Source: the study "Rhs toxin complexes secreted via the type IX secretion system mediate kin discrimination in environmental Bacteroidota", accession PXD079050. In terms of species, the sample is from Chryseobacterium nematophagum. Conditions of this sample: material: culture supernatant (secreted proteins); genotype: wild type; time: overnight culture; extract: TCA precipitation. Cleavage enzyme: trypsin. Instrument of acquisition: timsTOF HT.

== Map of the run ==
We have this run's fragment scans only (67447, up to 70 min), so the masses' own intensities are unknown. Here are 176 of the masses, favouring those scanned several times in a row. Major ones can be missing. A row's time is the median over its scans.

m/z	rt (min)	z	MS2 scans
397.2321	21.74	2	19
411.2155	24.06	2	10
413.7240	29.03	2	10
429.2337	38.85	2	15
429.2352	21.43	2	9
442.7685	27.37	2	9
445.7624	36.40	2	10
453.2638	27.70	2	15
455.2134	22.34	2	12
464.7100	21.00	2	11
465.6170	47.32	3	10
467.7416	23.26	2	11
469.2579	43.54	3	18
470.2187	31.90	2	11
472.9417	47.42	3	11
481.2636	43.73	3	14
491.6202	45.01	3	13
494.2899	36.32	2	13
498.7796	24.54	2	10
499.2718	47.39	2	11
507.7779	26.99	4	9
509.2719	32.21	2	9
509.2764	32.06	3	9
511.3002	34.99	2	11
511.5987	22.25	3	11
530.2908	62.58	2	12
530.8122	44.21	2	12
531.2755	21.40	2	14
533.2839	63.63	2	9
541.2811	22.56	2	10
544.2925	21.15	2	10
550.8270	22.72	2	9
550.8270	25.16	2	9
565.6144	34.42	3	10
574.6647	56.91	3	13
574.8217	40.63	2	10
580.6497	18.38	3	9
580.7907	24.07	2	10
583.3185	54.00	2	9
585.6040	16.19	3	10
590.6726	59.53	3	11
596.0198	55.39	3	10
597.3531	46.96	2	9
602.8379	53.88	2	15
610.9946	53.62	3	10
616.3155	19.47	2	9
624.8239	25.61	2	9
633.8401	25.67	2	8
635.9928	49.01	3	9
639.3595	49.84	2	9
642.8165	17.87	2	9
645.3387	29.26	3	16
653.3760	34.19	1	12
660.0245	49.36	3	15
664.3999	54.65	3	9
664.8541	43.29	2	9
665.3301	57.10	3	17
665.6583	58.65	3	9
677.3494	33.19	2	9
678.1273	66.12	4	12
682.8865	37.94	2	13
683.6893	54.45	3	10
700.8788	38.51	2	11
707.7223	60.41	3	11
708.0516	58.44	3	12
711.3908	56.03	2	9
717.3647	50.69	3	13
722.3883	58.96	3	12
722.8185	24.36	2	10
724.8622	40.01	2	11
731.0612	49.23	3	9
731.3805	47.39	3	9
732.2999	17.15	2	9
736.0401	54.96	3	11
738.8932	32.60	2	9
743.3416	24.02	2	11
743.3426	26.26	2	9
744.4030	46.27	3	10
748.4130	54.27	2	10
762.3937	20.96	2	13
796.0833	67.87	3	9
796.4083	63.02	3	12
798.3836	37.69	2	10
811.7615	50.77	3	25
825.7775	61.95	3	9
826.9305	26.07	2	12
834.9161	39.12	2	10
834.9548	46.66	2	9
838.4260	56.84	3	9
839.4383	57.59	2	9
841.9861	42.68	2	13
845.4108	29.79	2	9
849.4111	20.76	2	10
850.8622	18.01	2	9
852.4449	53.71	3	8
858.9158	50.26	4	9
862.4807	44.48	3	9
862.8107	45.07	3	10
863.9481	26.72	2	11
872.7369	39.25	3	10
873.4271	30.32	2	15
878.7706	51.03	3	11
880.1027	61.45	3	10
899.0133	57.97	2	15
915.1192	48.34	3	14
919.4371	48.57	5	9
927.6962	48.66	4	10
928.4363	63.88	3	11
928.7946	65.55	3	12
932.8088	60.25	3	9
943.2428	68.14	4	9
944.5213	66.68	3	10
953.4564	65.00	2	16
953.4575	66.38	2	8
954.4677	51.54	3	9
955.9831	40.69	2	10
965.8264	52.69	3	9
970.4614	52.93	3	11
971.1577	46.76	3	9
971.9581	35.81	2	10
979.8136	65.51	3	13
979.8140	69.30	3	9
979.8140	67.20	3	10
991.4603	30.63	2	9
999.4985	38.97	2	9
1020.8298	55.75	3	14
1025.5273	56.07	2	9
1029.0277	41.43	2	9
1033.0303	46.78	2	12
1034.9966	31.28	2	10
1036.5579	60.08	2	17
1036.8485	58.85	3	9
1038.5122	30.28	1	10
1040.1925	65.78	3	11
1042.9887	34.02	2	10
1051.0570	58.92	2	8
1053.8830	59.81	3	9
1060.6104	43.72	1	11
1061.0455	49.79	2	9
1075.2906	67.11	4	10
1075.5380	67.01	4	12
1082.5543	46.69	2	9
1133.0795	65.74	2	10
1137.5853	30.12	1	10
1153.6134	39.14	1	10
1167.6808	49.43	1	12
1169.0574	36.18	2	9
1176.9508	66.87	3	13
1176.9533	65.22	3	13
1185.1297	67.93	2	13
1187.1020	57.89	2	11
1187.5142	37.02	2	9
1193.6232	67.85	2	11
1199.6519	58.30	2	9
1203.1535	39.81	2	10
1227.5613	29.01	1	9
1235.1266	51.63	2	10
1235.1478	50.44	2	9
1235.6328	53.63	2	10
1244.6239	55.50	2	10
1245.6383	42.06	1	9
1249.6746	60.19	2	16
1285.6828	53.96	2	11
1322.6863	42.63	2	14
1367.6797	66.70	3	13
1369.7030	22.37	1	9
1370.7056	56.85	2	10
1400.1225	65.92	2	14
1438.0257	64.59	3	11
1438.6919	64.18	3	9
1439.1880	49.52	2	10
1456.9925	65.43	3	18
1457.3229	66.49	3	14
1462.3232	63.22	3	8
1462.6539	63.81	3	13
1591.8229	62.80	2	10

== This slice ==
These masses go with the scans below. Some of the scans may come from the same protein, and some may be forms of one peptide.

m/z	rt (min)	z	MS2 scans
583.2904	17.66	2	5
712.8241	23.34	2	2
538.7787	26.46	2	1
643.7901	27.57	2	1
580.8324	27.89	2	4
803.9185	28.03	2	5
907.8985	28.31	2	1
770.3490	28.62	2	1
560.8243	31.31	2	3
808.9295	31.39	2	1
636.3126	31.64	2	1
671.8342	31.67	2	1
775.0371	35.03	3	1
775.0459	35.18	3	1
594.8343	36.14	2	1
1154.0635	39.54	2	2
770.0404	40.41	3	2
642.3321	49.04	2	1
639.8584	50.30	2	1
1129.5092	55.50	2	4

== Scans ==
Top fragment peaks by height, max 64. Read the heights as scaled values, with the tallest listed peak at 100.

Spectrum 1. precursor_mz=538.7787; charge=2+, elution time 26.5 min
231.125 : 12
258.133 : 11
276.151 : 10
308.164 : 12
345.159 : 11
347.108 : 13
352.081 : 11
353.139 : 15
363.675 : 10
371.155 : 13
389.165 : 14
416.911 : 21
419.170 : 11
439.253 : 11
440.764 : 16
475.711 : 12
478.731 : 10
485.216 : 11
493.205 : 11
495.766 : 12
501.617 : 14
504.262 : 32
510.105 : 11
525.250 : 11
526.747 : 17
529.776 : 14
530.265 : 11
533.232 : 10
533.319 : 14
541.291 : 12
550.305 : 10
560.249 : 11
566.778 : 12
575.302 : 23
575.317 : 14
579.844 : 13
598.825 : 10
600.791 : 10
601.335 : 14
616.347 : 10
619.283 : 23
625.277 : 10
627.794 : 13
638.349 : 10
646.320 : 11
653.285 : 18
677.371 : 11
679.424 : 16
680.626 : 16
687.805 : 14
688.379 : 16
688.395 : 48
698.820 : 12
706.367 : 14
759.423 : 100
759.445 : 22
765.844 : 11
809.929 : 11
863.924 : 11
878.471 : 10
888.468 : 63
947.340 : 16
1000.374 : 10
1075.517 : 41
First choice: STEALAEVEK, probability 0.99
Source protein: RagB/SusD family nutrient uptake outer membrane protein (D1632_09150, A0A3M7LBT6)
Assigned peaks: 759.423 = y(7) | 888.468 = y(8) | 688.395 = y(6) | 504.262 = y(4) | 575.302 = y(5) | 389.165 = b(4) | 529.776 = precursor-H2O²⁺ | 371.155 = b(4)-H2O | 530.265 = precursor-NH3²⁺ | 276.151 = y(2)

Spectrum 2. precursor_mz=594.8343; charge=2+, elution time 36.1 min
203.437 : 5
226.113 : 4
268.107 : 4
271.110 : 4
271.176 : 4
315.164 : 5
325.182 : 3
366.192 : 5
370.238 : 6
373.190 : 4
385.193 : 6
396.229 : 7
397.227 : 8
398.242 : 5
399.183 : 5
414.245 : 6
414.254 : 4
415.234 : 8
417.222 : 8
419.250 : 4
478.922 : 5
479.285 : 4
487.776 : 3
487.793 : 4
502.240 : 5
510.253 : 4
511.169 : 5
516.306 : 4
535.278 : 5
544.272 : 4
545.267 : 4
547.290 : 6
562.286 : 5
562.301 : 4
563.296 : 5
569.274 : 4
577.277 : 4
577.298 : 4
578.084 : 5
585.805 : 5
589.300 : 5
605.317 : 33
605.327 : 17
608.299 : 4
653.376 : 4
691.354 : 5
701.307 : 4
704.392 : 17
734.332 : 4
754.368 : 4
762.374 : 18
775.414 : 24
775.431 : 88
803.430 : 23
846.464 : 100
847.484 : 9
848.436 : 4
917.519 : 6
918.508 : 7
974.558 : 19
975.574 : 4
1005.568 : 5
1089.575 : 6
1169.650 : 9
First choice: VDKAAVWMLR, probability 0.99
Source protein: RagB/SusD family nutrient uptake outer membrane protein (D1632_09150, A0A3M7LBT6)
Assigned peaks: 846.464 = y(7) | 775.431 = y(6) | 974.558 = y(8) | 605.327 = y(4) | 704.392 = y(5) | 396.229 = b(4)-H2O | 1089.575 = y(9) | 315.164 = internal-DKA | 271.176 = y(2)-NH3 | 419.250 = y(3) | 325.182 = b(3)-H2O | 487.776 = y(8)²⁺

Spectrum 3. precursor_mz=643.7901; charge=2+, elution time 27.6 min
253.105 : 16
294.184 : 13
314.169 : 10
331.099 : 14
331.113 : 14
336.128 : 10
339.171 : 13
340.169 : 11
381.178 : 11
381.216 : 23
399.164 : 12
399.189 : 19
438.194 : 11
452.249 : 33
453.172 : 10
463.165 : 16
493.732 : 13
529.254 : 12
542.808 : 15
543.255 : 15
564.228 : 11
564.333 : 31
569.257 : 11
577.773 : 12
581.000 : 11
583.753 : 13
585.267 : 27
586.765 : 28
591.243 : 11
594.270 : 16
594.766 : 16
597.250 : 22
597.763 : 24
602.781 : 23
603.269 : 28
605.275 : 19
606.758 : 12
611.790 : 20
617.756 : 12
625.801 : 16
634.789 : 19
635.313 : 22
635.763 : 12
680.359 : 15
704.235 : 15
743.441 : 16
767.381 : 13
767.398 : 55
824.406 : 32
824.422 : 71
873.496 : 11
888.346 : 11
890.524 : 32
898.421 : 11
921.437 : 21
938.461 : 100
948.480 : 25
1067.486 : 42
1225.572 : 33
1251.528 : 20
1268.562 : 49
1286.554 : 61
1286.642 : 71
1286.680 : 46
First choice: GGSM(ox)NGSDLASFK, probability 0.99
Source protein: RagB/SusD family nutrient uptake outer membrane protein (D1632_09150, A0A3M7LBT6)
Assigned peaks: 938.461 = y(9) | 824.422 = y(8) | 767.398 = y(7) | 1067.486 = y(10)-H2O | 452.249 = y(4) | 586.765 = y(11)²⁺ | 381.216 = y(3) | 921.437 = y(9)-NH3 | 611.790 = precursor-CH4SO²⁺ | 634.789 = precursor-H2O²⁺ | 463.165 = b(5) | 543.255 = y(10)²⁺ | 704.235 = b(8)-H2O | 680.359 = y(6) | 331.113 = b(4)-H2O | 294.184 = y(2) | 577.773 = y(11)-H2O²⁺ | 606.758 = y(12)-NH3²⁺ | 399.164 = b(5)-CH4SO | 888.346 = b(10)-H2O

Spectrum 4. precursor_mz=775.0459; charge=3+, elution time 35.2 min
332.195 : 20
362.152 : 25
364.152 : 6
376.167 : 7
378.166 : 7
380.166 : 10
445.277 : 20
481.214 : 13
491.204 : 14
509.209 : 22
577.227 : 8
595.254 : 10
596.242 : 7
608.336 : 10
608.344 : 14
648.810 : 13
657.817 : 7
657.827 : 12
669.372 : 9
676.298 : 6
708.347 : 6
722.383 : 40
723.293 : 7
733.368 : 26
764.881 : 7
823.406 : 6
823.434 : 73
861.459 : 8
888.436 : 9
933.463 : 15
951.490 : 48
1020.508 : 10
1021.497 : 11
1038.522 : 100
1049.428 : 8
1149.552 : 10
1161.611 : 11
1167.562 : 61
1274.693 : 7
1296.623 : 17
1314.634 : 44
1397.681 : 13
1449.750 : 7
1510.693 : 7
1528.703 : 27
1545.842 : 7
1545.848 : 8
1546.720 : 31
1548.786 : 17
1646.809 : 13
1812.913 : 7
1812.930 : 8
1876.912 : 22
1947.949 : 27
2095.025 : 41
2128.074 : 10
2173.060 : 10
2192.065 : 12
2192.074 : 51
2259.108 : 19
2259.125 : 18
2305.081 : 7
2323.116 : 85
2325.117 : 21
First choice: MPFATEDQEIGSGVKPVM(ox)QSR, probability 0.99
Source protein: RagB/SusD family nutrient uptake outer membrane protein (D1632_09150, A0A3M7LBT6)
Assigned peaks: 2323.116 = precursor | 2095.025 = y(19) | 1947.949 = y(18) | 733.368 = y(6) | 1876.912 = y(17) | 1646.809 = y(15) | 2192.065 = y(20) | 1161.611 = y(11) | 2128.074 = y(20)-CH4SO | 888.436 = y(16)²⁺ | 669.372 = y(6)-CH4SO | 1049.428 = b(9) | 861.459 = y(7) | 1812.913 = y(17)-CH4SO | 1274.693 = y(12) | 376.167 = b(3)
Probably mixed in: MTFESQTNYLNAK/2 at m/z 773.87, with 332.195 = y(3) | 380.166 = b(3) | 445.277 = y(4) | 509.209 = b(4) | 596.242 = b(5) | 608.344 = y(5) | 722.383 = y(6) | 823.434 = y(7) | 951.490 = y(8) | 1038.522 = y(9) | 1167.562 = y(10) | 1314.634 = y(11)

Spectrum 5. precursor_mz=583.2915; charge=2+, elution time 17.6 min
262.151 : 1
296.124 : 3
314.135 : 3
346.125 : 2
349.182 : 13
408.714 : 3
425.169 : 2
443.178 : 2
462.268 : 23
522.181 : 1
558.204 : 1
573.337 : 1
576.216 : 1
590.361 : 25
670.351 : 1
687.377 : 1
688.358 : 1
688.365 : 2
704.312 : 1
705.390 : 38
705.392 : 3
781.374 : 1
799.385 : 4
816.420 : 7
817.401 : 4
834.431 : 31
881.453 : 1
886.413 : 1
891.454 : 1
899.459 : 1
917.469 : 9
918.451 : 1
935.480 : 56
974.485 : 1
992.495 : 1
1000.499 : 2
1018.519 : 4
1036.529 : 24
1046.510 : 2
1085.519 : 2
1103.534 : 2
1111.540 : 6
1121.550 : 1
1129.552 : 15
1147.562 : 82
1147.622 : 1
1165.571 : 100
First choice: ETTEDKLSSR, probability 0.99
Source protein: RagB/SusD family nutrient uptake outer membrane protein (D1632_09150, A0A3M7LBT6)
Assigned peaks: 1165.571 = precursor | 935.480 = y(8) | 705.390 = y(6) | 834.431 = y(7) | 590.361 = y(5) | 1036.529 = y(9) | 462.268 = y(4) | 349.182 = y(3) | 917.469 = y(8)-H2O | 816.420 = y(7)-H2O | 1018.519 = y(9)-H2O | 817.401 = b(7) | 799.385 = b(7)-H2O | 314.135 = b(3)-H2O | 408.714 = y(7)-H2O²⁺ | 346.125 = internal-TED | 443.178 = b(4)-H2O | 688.365 = y(6)-NH3 | 918.451 = y(8)-NH3 | 687.377 = y(6)-H2O | 558.204 = b(5)-H2O | 576.216 = b(5) | 886.413 = b(8)-H2O | 262.151 = y(2) | 573.337 = y(5)-NH3 | 704.312 = b(6)

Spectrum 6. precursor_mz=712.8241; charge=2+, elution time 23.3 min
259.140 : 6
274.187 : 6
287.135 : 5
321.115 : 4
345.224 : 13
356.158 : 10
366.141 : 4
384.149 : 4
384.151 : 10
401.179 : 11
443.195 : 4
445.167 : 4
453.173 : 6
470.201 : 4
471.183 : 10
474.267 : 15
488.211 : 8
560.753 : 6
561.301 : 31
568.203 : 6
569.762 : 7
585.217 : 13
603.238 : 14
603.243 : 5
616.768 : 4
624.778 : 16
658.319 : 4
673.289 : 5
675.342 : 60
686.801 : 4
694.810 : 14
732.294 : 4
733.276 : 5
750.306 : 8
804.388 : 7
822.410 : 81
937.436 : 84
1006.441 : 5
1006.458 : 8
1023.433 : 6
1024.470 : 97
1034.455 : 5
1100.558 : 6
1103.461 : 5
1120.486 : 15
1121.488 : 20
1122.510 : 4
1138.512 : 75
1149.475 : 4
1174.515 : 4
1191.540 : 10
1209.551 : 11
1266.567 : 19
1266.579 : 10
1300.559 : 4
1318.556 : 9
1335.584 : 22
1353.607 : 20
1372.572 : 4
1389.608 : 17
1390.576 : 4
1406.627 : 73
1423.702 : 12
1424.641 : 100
First choice: ASGANSDFNSEAVR, probability 0.99
Source protein: Energy transducer TonB (D1631_17600, A0A3M7TJZ0)
Assigned peaks: 1424.641 = precursor | 1024.470 = y(9) | 937.436 = y(8) | 822.410 = y(7) | 1138.512 = y(10) | 675.342 = y(6) | 561.301 = y(5) | 1335.584 = y(13)-H2O | 1121.488 = y(10)-NH3 | 1353.607 = y(13) | 1266.567 = y(12) | 624.778 = y(12)-H2O²⁺ | 474.267 = y(4) | 603.238 = b(7) | 345.224 = y(3) | 401.179 = b(5) | 1209.551 = y(11) | 1191.540 = y(11)-H2O | 471.183 = b(6)-NH3 | 384.151 = b(5)-NH3 | 750.306 = b(8) | 488.211 = b(6) | 1006.458 = y(9)-H2O | 569.762 = y(10)²⁺ | 274.187 = y(2) | 259.140 = a(4) | 560.753 = y(10)-H2O²⁺ | 733.276 = b(8)-NH3 | 287.135 = b(4) | 658.319 = y(6)-NH3 | 470.201 = b(6)-H2O | 732.294 = b(8)-H2O

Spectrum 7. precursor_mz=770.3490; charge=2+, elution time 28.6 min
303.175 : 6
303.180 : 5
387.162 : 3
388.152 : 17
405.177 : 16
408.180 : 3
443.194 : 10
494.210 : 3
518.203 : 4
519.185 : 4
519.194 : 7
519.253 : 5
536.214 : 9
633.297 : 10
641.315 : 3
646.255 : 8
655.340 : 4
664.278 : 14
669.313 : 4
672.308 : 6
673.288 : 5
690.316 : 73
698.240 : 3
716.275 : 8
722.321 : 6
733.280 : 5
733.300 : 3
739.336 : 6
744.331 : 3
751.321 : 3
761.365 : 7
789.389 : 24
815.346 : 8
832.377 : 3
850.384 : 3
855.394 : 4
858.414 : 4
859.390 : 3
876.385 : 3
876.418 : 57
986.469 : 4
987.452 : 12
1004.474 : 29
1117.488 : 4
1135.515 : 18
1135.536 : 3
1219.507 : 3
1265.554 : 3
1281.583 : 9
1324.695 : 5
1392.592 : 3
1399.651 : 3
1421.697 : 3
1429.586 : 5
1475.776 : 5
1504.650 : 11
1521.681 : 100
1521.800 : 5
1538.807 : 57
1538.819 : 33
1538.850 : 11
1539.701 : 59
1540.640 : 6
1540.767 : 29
First choice: QEFMQSVGNTDQR, probability 0.99
Source protein: RagB/SusD family nutrient uptake outer membrane protein (D1632_09150, A0A3M7LBT6)
Assigned peaks: 690.316 = y(6) | 876.418 = y(8) | 1004.474 = y(9) | 789.389 = y(7) | 1135.515 = y(10) | 388.152 = b(3)-NH3 | 405.177 = b(3) | 664.278 = b(5) | 987.452 = y(9)-NH3 | 633.297 = y(5) | 536.214 = b(4) | 646.255 = b(5)-H2O | 519.194 = b(4)-NH3 | 672.308 = y(6)-H2O | 303.175 = y(2) | 673.288 = y(6)-NH3 | 519.253 = y(4) | 986.469 = y(9)-H2O | 518.203 = b(4)-H2O | 1117.488 = y(10)-H2O | 858.414 = y(8)-H2O | 859.390 = y(8)-NH3 | 1265.554 = y(11)-NH3 | 751.321 = b(6) | 733.300 = b(6)-H2O | 1219.507 = b(11)-H2O | 387.162 = b(3)-H2O | 832.377 = b(7)-H2O | 494.210 = internal-FMQS | 850.384 = b(7)

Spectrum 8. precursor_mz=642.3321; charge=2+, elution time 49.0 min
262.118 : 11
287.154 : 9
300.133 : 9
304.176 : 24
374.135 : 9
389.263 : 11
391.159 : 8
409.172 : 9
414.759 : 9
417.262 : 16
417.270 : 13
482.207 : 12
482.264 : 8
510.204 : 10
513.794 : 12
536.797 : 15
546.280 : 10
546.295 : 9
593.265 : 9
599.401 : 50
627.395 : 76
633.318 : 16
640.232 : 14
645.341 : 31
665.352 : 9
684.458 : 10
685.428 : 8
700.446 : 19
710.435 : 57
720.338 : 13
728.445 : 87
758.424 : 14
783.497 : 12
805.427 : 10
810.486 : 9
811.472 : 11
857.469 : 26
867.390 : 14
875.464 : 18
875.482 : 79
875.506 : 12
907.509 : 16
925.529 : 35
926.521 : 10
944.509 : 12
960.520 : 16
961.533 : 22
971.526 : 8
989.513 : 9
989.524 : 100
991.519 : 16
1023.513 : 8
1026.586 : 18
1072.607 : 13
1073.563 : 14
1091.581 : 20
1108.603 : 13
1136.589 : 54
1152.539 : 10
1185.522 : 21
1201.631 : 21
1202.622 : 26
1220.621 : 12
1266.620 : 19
First choice: FRLPLTM(ox)NFE, probability 0.99
Source protein: Energy transducer TonB (D1631_17600, A0A3M7TJZ0)
Assigned peaks: 989.524 = b(8) | 728.445 = b(6) | 875.482 = b(7) | 627.395 = b(5) | 710.435 = b(6)-H2O | 1136.589 = b(9) | 599.401 = a(5) | 925.529 = b(8)-CH4SO | 857.469 = b(7)-H2O | 304.176 = b(2) | 961.533 = a(8) | 700.446 = a(6) | 417.262 = b(3) | 633.318 = precursor-H2O²⁺ | 867.390 = y(7) | 640.232 = y(5)-NH3 | 720.338 = internal-PLTM(ox)NF | 1108.603 = a(9) | 262.118 = internal-NF | 389.263 = a(3) | 510.204 = internal-TM(ox)NF | 287.154 = b(2)-NH3 | 409.172 = y(3) | 971.526 = b(8)-H2O | 391.159 = y(3)-H2O

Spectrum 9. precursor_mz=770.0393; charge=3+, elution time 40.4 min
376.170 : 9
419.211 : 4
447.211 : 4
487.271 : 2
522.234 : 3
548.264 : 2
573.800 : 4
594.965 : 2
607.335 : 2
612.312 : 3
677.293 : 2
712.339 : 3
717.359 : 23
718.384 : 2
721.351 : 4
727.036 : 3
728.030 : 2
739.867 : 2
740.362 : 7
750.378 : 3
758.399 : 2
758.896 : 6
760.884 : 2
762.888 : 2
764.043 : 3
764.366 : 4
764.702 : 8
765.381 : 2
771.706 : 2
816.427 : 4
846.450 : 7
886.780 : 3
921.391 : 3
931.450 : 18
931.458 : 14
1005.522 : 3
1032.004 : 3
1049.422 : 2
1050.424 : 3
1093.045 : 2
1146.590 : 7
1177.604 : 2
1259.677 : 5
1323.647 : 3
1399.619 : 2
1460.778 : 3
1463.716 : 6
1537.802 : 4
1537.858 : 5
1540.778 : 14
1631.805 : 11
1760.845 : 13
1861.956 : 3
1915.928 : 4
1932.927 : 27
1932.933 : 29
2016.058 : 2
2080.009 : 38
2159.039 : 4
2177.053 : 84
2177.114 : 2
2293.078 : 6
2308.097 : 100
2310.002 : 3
Against scan 4, this peptide measures about 15.02 Da lighter. Recurring here: scan 4's b(3) and b(9). Moved by the same mass: scan 4's y(7) to 846.450, y(11) to 1146.590, y(12) to 1259.677, y(15) to 1631.805, y(18) to 1932.933.
First choice: MPFATEDQEIGSGVKPVMQ(deam)SR, probability 0.95
Source protein: RagB/SusD family nutrient uptake outer membrane protein (D1632_09150, A0A3M7LBT6)
Assigned peaks: 2308.097 = precursor | 2177.053 = y(20) | 2080.009 = y(19) | 1932.933 = y(18) | 931.450 = y(17)²⁺ | 1760.845 = y(16) | 1631.805 = y(15) | 376.170 = b(3) | 764.702 = precursor-NH3³⁺ 13C | 846.450 = y(7) | 1146.590 = y(11) | 758.896 = y(14)²⁺ | 1259.677 = y(12) | 764.366 = precursor-NH3³⁺ | 573.800 = y(11)²⁺ | 2159.039 = y(20)-H2O | 750.378 = y(14)-NH3²⁺ | 522.234 = y(4) | 677.293 = b(6) | 1049.422 = b(9)

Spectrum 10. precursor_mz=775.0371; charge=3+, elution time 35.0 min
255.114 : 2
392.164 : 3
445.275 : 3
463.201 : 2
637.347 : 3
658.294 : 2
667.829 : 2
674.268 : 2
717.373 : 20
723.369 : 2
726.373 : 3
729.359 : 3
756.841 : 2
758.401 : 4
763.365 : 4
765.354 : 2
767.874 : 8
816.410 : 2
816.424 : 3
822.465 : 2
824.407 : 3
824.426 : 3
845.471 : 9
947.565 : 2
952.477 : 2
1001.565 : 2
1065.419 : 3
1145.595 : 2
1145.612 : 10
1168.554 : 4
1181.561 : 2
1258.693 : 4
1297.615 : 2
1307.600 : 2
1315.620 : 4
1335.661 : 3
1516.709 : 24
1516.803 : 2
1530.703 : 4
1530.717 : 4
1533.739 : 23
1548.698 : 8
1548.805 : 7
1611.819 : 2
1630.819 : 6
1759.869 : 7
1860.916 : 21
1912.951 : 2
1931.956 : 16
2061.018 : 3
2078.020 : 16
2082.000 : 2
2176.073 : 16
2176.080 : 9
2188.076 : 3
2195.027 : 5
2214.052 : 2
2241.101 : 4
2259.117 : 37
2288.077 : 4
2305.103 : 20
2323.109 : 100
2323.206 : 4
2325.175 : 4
First choice: M(ox)PFATEDQEIGSGVKPVMQSR, probability 0.99
Source protein: RagB/SusD family nutrient uptake outer membrane protein (D1632_09150, A0A3M7LBT6)
Assigned peaks: 2323.109 = precursor | 1860.916 = y(17) | 717.373 = y(6) | 2176.073 = y(20) | 1931.956 = y(18) | 1145.612 = y(11) | 845.471 = y(7) | 1759.869 = y(16) | 1630.819 = y(15) | 1258.693 = y(12) | 758.401 = y(14)²⁺ | 392.164 = b(3) | 2061.018 = y(19)-H2O | 1065.419 = b(9) | 1001.565 = y(9) | 463.201 = b(4)

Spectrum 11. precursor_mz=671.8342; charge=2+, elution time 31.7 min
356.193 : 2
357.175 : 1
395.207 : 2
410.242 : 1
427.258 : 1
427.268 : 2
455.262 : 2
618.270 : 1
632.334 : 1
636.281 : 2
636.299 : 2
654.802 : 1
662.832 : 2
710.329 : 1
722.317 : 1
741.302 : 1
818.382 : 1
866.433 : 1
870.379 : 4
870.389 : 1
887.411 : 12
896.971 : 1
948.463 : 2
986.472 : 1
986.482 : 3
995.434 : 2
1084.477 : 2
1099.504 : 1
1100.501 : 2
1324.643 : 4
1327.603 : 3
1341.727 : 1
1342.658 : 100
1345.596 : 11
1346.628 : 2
First choice: ARELYWEGYR, probability 0.90
Source protein: RagB/SusD family nutrient uptake outer membrane protein (D1632_09150, A0A3M7LBT6)
Assigned peaks: 1342.658 = precursor | 395.207 = y(3) | 662.832 = precursor-H2O²⁺ | 948.463 = b(7) | 986.472 = y(7) | 710.329 = y(5)

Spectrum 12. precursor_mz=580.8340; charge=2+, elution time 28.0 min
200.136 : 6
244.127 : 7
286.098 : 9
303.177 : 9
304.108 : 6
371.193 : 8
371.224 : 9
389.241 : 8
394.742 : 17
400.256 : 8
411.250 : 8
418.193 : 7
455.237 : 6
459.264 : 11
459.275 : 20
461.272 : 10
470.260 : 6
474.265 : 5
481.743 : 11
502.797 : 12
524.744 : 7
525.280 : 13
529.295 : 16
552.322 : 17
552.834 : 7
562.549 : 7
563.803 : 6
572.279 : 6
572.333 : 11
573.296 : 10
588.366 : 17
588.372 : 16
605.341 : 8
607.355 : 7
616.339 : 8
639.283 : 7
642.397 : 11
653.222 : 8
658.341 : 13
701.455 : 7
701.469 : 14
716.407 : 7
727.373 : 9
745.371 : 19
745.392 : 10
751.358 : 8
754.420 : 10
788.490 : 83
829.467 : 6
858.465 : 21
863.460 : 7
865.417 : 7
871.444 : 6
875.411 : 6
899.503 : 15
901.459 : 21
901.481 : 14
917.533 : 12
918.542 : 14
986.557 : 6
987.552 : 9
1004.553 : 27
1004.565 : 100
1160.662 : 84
First choice: GVSESLKAEIK, probability 0.99
Source protein: RagB/SusD family nutrient uptake outer membrane protein (D1632_09150, A0A3M7LBT6)
Assigned peaks: 1004.565 = y(9) | 788.490 = y(7) | 901.459 = b(9) | 552.322 = y(10)²⁺ | 394.742 = y(7)²⁺ | 588.372 = y(5) | 899.503 = y(8)-H2O | 917.533 = y(8) | 459.264 = y(8)²⁺ | 573.296 = b(6) | 754.420 = b(8)-H2O | 987.552 = y(9)-NH3 | 371.224 = y(3)-H2O | 400.256 = internal-SLKA | 389.241 = y(3) | 244.127 = b(3) | 701.455 = y(6) | 986.557 = y(9)-H2O

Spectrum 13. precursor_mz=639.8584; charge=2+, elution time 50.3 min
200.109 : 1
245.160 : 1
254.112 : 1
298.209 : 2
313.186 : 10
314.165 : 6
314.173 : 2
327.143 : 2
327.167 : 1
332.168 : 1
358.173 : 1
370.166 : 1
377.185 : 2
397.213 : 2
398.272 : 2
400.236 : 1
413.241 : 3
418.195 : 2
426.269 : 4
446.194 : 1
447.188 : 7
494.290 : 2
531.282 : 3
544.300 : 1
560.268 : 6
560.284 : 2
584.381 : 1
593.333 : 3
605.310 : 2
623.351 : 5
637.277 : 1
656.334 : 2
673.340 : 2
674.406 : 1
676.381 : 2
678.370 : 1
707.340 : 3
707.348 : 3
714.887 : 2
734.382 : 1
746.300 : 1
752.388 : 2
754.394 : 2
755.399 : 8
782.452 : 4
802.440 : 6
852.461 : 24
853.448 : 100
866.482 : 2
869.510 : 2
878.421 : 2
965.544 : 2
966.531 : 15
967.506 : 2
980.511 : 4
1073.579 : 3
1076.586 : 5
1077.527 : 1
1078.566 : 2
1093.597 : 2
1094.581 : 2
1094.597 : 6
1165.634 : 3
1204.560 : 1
First choice: IAQIPYAN(deam)LFK, probability 0.90
Source protein: RagB/SusD family nutrient uptake outer membrane protein (D1632_09150, A0A3M7LBT6)
Assigned peaks: 853.448 = y(7) | 966.531 = y(8) | 313.186 = b(3) | 447.188 = internal-PYAN(deam) | 426.269 = b(4) | 1165.634 = y(10) | 593.333 = y(5) | 707.340 = internal-PYAN(deam)LF | 967.506 = b(9)-H2O | 1094.581 = y(9)

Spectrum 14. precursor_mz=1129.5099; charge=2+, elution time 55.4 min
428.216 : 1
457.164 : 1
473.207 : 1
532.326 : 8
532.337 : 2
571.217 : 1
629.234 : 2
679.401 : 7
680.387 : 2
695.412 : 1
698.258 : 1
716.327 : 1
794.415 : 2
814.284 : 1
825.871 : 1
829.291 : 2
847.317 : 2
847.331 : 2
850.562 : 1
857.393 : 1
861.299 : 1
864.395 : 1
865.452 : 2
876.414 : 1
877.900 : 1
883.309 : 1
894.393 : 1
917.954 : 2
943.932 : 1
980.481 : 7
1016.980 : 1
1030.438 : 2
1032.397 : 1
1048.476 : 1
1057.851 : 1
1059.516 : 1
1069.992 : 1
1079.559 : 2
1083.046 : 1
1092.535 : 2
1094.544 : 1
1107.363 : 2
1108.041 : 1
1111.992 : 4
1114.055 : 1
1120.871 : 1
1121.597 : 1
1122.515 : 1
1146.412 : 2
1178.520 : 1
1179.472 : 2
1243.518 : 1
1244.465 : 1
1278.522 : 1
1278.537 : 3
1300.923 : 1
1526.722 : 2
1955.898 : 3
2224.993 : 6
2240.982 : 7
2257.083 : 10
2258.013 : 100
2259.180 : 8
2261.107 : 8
First choice: TSNGNNGSDANFVDADFPLFR, probability 0.99
Source protein: RagB/SusD family nutrient uptake outer membrane protein (D1632_09150, A0A3M7LBT6)
Assigned peaks: 2258.013 = precursor | 532.326 = y(4) | 679.401 = y(5) | 980.481 = y(8) | 1278.537 = b(13) | 1955.898 = y(18) | 865.452 = y(7) | 829.291 = b(9)-H2O | 847.317 = b(9) | 1526.722 = y(13) | 1179.472 = b(12) | 794.415 = y(6) | 1079.559 = y(9) | 1069.992 = y(20)-H2O²⁺ | 571.217 = b(6)-NH3 | 1032.397 = b(11) | 457.164 = b(5)-NH3

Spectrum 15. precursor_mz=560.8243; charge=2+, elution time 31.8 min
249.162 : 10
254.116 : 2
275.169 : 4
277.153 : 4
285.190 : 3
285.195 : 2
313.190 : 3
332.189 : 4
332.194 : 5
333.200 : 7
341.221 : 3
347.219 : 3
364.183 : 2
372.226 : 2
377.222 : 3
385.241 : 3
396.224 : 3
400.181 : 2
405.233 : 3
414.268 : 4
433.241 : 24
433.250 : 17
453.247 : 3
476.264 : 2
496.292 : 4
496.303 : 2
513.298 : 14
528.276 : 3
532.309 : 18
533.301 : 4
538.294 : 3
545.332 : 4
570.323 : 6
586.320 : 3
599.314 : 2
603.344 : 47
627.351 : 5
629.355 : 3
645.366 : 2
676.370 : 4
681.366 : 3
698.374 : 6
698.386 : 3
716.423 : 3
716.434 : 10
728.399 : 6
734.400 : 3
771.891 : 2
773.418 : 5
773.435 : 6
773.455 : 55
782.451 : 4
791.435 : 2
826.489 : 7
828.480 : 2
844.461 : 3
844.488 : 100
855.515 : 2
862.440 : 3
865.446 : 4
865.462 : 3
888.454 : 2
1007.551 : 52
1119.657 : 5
First choice: IYAGLAVTGQK, probability 0.99
Source protein: RagB/SusD family nutrient uptake outer membrane protein (D1632_09150, A0A3M7LBT6)
Assigned peaks: 844.488 = y(9) | 773.455 = y(8) | 1007.551 = y(10) | 603.344 = y(6) | 433.241 = y(4) | 532.309 = y(5) | 716.434 = y(7) | 249.162 = a(2) | 826.489 = y(9)-H2O | 332.194 = y(3) | 275.169 = y(2) | 277.153 = b(2) | 586.320 = y(6)-NH3 | 313.190 = internal-AGLA | 341.221 = internal-GLAV

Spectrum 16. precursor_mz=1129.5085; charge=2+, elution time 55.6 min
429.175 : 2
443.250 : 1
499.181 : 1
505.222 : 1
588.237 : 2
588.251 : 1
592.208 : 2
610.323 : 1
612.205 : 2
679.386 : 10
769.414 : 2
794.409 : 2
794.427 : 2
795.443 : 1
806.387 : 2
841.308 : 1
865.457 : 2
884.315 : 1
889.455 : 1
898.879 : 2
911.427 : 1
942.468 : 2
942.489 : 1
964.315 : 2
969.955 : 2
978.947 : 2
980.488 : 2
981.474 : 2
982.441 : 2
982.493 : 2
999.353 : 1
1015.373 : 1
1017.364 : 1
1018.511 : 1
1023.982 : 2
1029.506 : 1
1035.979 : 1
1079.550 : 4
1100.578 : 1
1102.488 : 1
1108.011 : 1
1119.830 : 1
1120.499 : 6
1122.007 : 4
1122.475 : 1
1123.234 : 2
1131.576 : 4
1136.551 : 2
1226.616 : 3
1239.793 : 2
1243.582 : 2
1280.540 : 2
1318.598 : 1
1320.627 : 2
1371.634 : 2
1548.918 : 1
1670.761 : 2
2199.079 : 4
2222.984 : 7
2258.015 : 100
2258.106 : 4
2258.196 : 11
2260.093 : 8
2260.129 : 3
Same precursor as scan 14 and at about the same time. Shared peaks include that scan's y(5), y(6), y(7), y(8) and y(9).
First choice: TSNGNNGSDANFVDADFPLFR, probability 0.90
Source protein: RagB/SusD family nutrient uptake outer membrane protein (D1632_09150, A0A3M7LBT6)
Assigned peaks: 2258.015 = precursor | 679.386 = y(5) | 1120.499 = precursor-H2O²⁺ | 1079.550 = y(9) | 1226.616 = y(10) | 865.457 = y(7) | 588.237 = b(6) | 980.488 = y(8) | 794.427 = y(6) | 1670.761 = y(15) | 1015.373 = b(11)-NH3

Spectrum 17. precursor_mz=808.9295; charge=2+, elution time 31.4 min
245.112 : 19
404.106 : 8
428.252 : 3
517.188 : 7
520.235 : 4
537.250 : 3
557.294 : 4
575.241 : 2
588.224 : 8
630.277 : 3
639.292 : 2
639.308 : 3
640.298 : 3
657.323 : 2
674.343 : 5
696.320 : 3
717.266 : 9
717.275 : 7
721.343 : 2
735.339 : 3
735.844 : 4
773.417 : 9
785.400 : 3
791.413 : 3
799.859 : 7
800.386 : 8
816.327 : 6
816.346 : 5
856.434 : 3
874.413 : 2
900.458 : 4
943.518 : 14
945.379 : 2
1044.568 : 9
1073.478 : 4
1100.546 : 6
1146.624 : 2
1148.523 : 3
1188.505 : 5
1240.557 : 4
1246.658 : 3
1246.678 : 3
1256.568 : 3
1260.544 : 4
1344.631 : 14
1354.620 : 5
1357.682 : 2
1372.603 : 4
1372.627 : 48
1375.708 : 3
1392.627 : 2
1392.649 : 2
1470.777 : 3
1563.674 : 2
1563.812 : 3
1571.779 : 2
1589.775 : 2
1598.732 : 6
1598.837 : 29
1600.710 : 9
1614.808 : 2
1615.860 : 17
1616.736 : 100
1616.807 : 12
First choice: QLETTTGLVNQEGVK, probability 0.90
Source protein: Energy transducer TonB (D1631_17600, A0A3M7TJZ0)
Assigned peaks: 943.518 = b(9) | 773.417 = y(7) | 1044.568 = y(10) | 674.343 = b(6) | 1375.708 = y(13) | 1246.658 = y(12) | 1470.777 = y(14)-H2O | 657.323 = y(6)-NH3 | 1357.682 = y(13)-H2O

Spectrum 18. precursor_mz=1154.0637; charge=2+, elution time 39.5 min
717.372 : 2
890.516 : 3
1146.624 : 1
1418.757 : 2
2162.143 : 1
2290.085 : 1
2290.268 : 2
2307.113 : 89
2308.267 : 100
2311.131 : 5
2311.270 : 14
First choice: MPFATEDQEIGSGVKPVMQSR, probability 0.60
Source protein: RagB/SusD family nutrient uptake outer membrane protein (D1632_09150, A0A3M7LBT6), if the peptide is right
Assigned peaks: 2307.113 = precursor | 717.372 = y(6)

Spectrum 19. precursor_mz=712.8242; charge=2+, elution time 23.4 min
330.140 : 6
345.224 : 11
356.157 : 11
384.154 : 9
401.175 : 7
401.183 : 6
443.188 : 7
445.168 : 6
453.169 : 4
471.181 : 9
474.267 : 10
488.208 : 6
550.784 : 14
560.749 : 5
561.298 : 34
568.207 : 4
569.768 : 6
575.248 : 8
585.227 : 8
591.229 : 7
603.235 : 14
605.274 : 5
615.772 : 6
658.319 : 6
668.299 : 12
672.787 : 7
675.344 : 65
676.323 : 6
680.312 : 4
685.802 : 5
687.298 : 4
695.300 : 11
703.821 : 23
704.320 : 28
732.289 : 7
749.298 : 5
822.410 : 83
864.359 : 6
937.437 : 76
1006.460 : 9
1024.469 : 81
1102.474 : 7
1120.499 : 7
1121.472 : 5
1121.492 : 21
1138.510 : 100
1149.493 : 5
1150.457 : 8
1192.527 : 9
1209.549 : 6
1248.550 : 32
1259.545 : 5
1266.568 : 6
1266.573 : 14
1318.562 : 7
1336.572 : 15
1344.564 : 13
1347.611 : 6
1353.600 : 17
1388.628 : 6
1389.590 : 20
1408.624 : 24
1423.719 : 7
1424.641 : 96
The same precursor as scan 6 and at about the same time. Shared peaks include that scan's y(6), y(7), y(8), y(9), y(10), y(11), y(12) and y(13).
First choice: ASGANSDFNSEAVR, probability 0.99
Source protein: Energy transducer TonB (D1631_17600, A0A3M7TJZ0)
Assigned peaks: 1138.510 = y(10) | 1424.641 = precursor | 822.410 = y(7) | 1024.469 = y(9) | 937.437 = y(8) | 675.344 = y(6) | 561.298 = y(5) | 1248.550 = y(12)-H2O | 704.320 = precursor-H2O²⁺ 13C | 703.821 = precursor-H2O²⁺ | 1121.492 = y(10)-NH3 | 1353.600 = y(13) | 1336.572 = y(13)-NH3 | 603.235 = b(7) | 1266.573 = y(12) | 668.299 = y(13)-H2O²⁺ | 345.224 = y(3) | 474.267 = y(4) | 384.154 = b(5)-NH3 | 1192.527 = y(11)-NH3 | 471.181 = b(6)-NH3 | 1006.460 = y(9)-H2O | 585.227 = b(7)-H2O | 401.175 = b(5) | 732.289 = b(8)-H2O | 1120.499 = y(10)-H2O | 330.140 = internal-SGAN | 864.359 = b(9) | 488.208 = b(6) | 1209.549 = y(11) | 658.319 = y(6)-NH3 | 560.749 = y(10)-H2O²⁺ | 605.274 = y(11)²⁺

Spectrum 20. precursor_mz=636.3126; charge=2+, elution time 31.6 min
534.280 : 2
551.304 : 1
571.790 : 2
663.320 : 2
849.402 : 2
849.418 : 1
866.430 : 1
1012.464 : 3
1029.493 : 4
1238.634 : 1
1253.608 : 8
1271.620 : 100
First choice: ELYWEGYRR, probability 0.90
Source protein: RagB/SusD family nutrient uptake outer membrane protein (D1632_09150, A0A3M7LBT6)
Assigned peaks: 1271.620 = precursor | 1029.493 = y(7) | 1012.464 = y(7)-NH3 | 663.320 = y(5)-NH3 | 849.402 = y(6)-NH3 | 534.280 = y(4)-NH3 | 571.790 = y(8)²⁺ | 866.430 = y(6) | 551.304 = y(4)

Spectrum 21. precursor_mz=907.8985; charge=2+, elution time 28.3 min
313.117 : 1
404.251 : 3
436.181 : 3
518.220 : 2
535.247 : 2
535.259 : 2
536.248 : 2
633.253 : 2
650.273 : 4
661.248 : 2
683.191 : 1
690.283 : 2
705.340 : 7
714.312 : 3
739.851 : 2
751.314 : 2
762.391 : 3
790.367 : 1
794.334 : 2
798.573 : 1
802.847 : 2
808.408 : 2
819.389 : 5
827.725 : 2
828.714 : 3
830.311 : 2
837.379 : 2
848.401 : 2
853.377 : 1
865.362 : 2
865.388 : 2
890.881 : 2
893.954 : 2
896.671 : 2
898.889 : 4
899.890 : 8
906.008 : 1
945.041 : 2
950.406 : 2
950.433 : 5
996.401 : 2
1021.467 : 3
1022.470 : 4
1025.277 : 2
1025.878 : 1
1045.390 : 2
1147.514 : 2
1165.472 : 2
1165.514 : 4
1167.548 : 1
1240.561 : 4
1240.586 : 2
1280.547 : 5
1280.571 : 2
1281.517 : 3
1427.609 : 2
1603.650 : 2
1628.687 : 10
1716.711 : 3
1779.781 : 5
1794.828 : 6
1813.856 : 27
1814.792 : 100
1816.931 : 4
First choice: VSSNFDGSAMNGDEGTVK, probability 0.99
Source protein: Energy transducer TonB (D1631_17600, A0A3M7TJZ0)
Assigned peaks: 1814.792 = precursor | 1628.687 = y(16) | 705.340 = y(7) | 819.389 = y(8) | 950.433 = y(9) | 1280.547 = y(13) | 1165.514 = y(12) | 898.889 = precursor-H2O²⁺ | 650.273 = b(6) | 436.181 = internal-SSNF | 714.312 = y(14)²⁺ | 1021.467 = y(10) | 404.251 = y(4) | 865.362 = b(9) | 1147.514 = y(12)-H2O | 690.283 = b(7)-NH3 | 996.401 = b(10) | 633.253 = b(6)-NH3 | 1427.609 = y(14) | 837.379 = a(9) | 794.334 = b(8) | 535.247 = b(5) | 518.220 = b(5)-NH3

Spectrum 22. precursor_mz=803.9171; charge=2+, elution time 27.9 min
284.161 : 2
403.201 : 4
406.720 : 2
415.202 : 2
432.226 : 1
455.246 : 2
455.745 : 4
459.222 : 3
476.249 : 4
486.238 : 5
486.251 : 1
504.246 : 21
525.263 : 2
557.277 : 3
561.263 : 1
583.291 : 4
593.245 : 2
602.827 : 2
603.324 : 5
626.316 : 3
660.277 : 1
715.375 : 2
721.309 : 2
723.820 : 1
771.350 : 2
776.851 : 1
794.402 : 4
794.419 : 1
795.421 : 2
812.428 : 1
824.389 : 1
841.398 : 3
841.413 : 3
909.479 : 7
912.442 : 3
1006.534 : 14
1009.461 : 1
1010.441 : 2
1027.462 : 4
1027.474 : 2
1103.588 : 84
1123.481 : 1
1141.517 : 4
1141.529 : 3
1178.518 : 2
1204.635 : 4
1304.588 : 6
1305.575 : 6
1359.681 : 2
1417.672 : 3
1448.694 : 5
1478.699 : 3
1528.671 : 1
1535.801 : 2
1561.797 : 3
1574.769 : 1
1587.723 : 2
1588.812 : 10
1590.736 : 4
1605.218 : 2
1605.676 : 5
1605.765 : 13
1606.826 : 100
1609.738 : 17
First choice: APAYTPPPPPPSTGTR, probability 0.90
Source protein: Energy transducer TonB (D1631_17600, A0A3M7TJZ0)
Assigned peaks: 1606.826 = precursor | 1103.588 = y(11) | 504.246 = b(5) | 1006.534 = y(10) | 909.479 = y(9) | 486.238 = b(5)-H2O | 403.201 = b(4) | 583.291 = b(6)-H2O | 1204.635 = y(12) | 476.249 = a(5) | 459.222 = internal-YTPP | 715.375 = y(7) | 455.246 = y(9)²⁺ | 602.827 = y(12)²⁺ | 1535.801 = y(15) | 406.720 = y(8)²⁺ | 812.428 = y(8) | 794.419 = y(8)-H2O
Probably mixed in: TSIYNDATNTTNYK/2 at m/z 803.37, with 626.316 = y(5) | 841.413 = y(7) | 912.442 = y(8) | 1027.474 = y(9) | 1141.517 = y(10) | 1304.588 = y(11) | 1417.672 = y(12)

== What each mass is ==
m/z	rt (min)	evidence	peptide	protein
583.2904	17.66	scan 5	ETTEDKLSSR	RagB/SusD family nutrient uptake outer membrane protein (A0A3M7LBT6)
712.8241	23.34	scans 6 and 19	ASGANSDFNSEAVR	Energy transducer TonB (A0A3M7TJZ0)
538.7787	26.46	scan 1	STEALAEVEK	RagB/SusD family nutrient uptake outer membrane protein (A0A3M7LBT6)
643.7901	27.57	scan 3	GGSM(ox)NGSDLASFK	RagB/SusD family nutrient uptake outer membrane protein (A0A3M7LBT6)
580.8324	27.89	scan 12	GVSESLKAEIK	RagB/SusD family nutrient uptake outer membrane protein (A0A3M7LBT6)
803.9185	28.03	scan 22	APAYTPPPPPPSTGTR	Energy transducer TonB (A0A3M7TJZ0)
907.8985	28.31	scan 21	VSSNFDGSAMNGDEGTVK	Energy transducer TonB (A0A3M7TJZ0)
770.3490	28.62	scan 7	QEFMQSVGNTDQR	RagB/SusD family nutrient uptake outer membrane protein (A0A3M7LBT6)
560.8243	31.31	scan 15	IYAGLAVTGQK	RagB/SusD family nutrient uptake outer membrane protein (A0A3M7LBT6)
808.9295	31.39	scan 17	QLETTTGLVNQEGVK	Energy transducer TonB (A0A3M7TJZ0)
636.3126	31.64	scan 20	ELYWEGYRR	RagB/SusD family nutrient uptake outer membrane protein (A0A3M7LBT6)
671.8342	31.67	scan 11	ARELYWEGYR	RagB/SusD family nutrient uptake outer membrane protein (A0A3M7LBT6)
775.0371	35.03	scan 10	M(ox)PFATEDQEIGSGVKPVMQSR	RagB/SusD family nutrient uptake outer membrane protein (A0A3M7LBT6)
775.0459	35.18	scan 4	MPFATEDQEIGSGVKPVM(ox)QSR	RagB/SusD family nutrient uptake outer membrane protein (A0A3M7LBT6)
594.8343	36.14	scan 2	VDKAAVWMLR	RagB/SusD family nutrient uptake outer membrane protein (A0A3M7LBT6)
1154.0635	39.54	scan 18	MPFATEDQEIGSGVKPVMQSR (uncertain)	RagB/SusD family nutrient uptake outer membrane protein (A0A3M7LBT6), if the peptide is right
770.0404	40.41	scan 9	MPFATEDQEIGSGVKPVMQ(deam)SR	RagB/SusD family nutrient uptake outer membrane protein (A0A3M7LBT6)
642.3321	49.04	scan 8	FRLPLTM(ox)NFE	Energy transducer TonB (A0A3M7TJZ0)
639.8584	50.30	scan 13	IAQIPYAN(deam)LFK	RagB/SusD family nutrient uptake outer membrane protein (A0A3M7LBT6)
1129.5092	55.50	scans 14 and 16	TSNGNNGSDANFVDADFPLFR	RagB/SusD family nutrient uptake outer membrane protein (A0A3M7LBT6)

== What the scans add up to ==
- Scans 1, 2, 3, 4, 5, 7, 9, 10, 11, 12, 13, 14, 15, 16 and 20: 12 peptides of RagB/SusD family nutrient uptake outer membrane protein (D1632_09150, A0A3M7LBT6). These scans cover residues 55-65, 150-170, 194-214, 243-252, 268-277, 285-295, 353-365, 397-417, 471-481 and 500-512 of its 534 residues. Scan 18 may belong here too.
- Scans 6, 8, 17, 19, 21 and 22: 5 peptides of Energy transducer TonB (D1631_17600, A0A3M7TJZ0). These scans cover residues 134-164, 200-217, 235-248 and 271-280 of its 280 residues.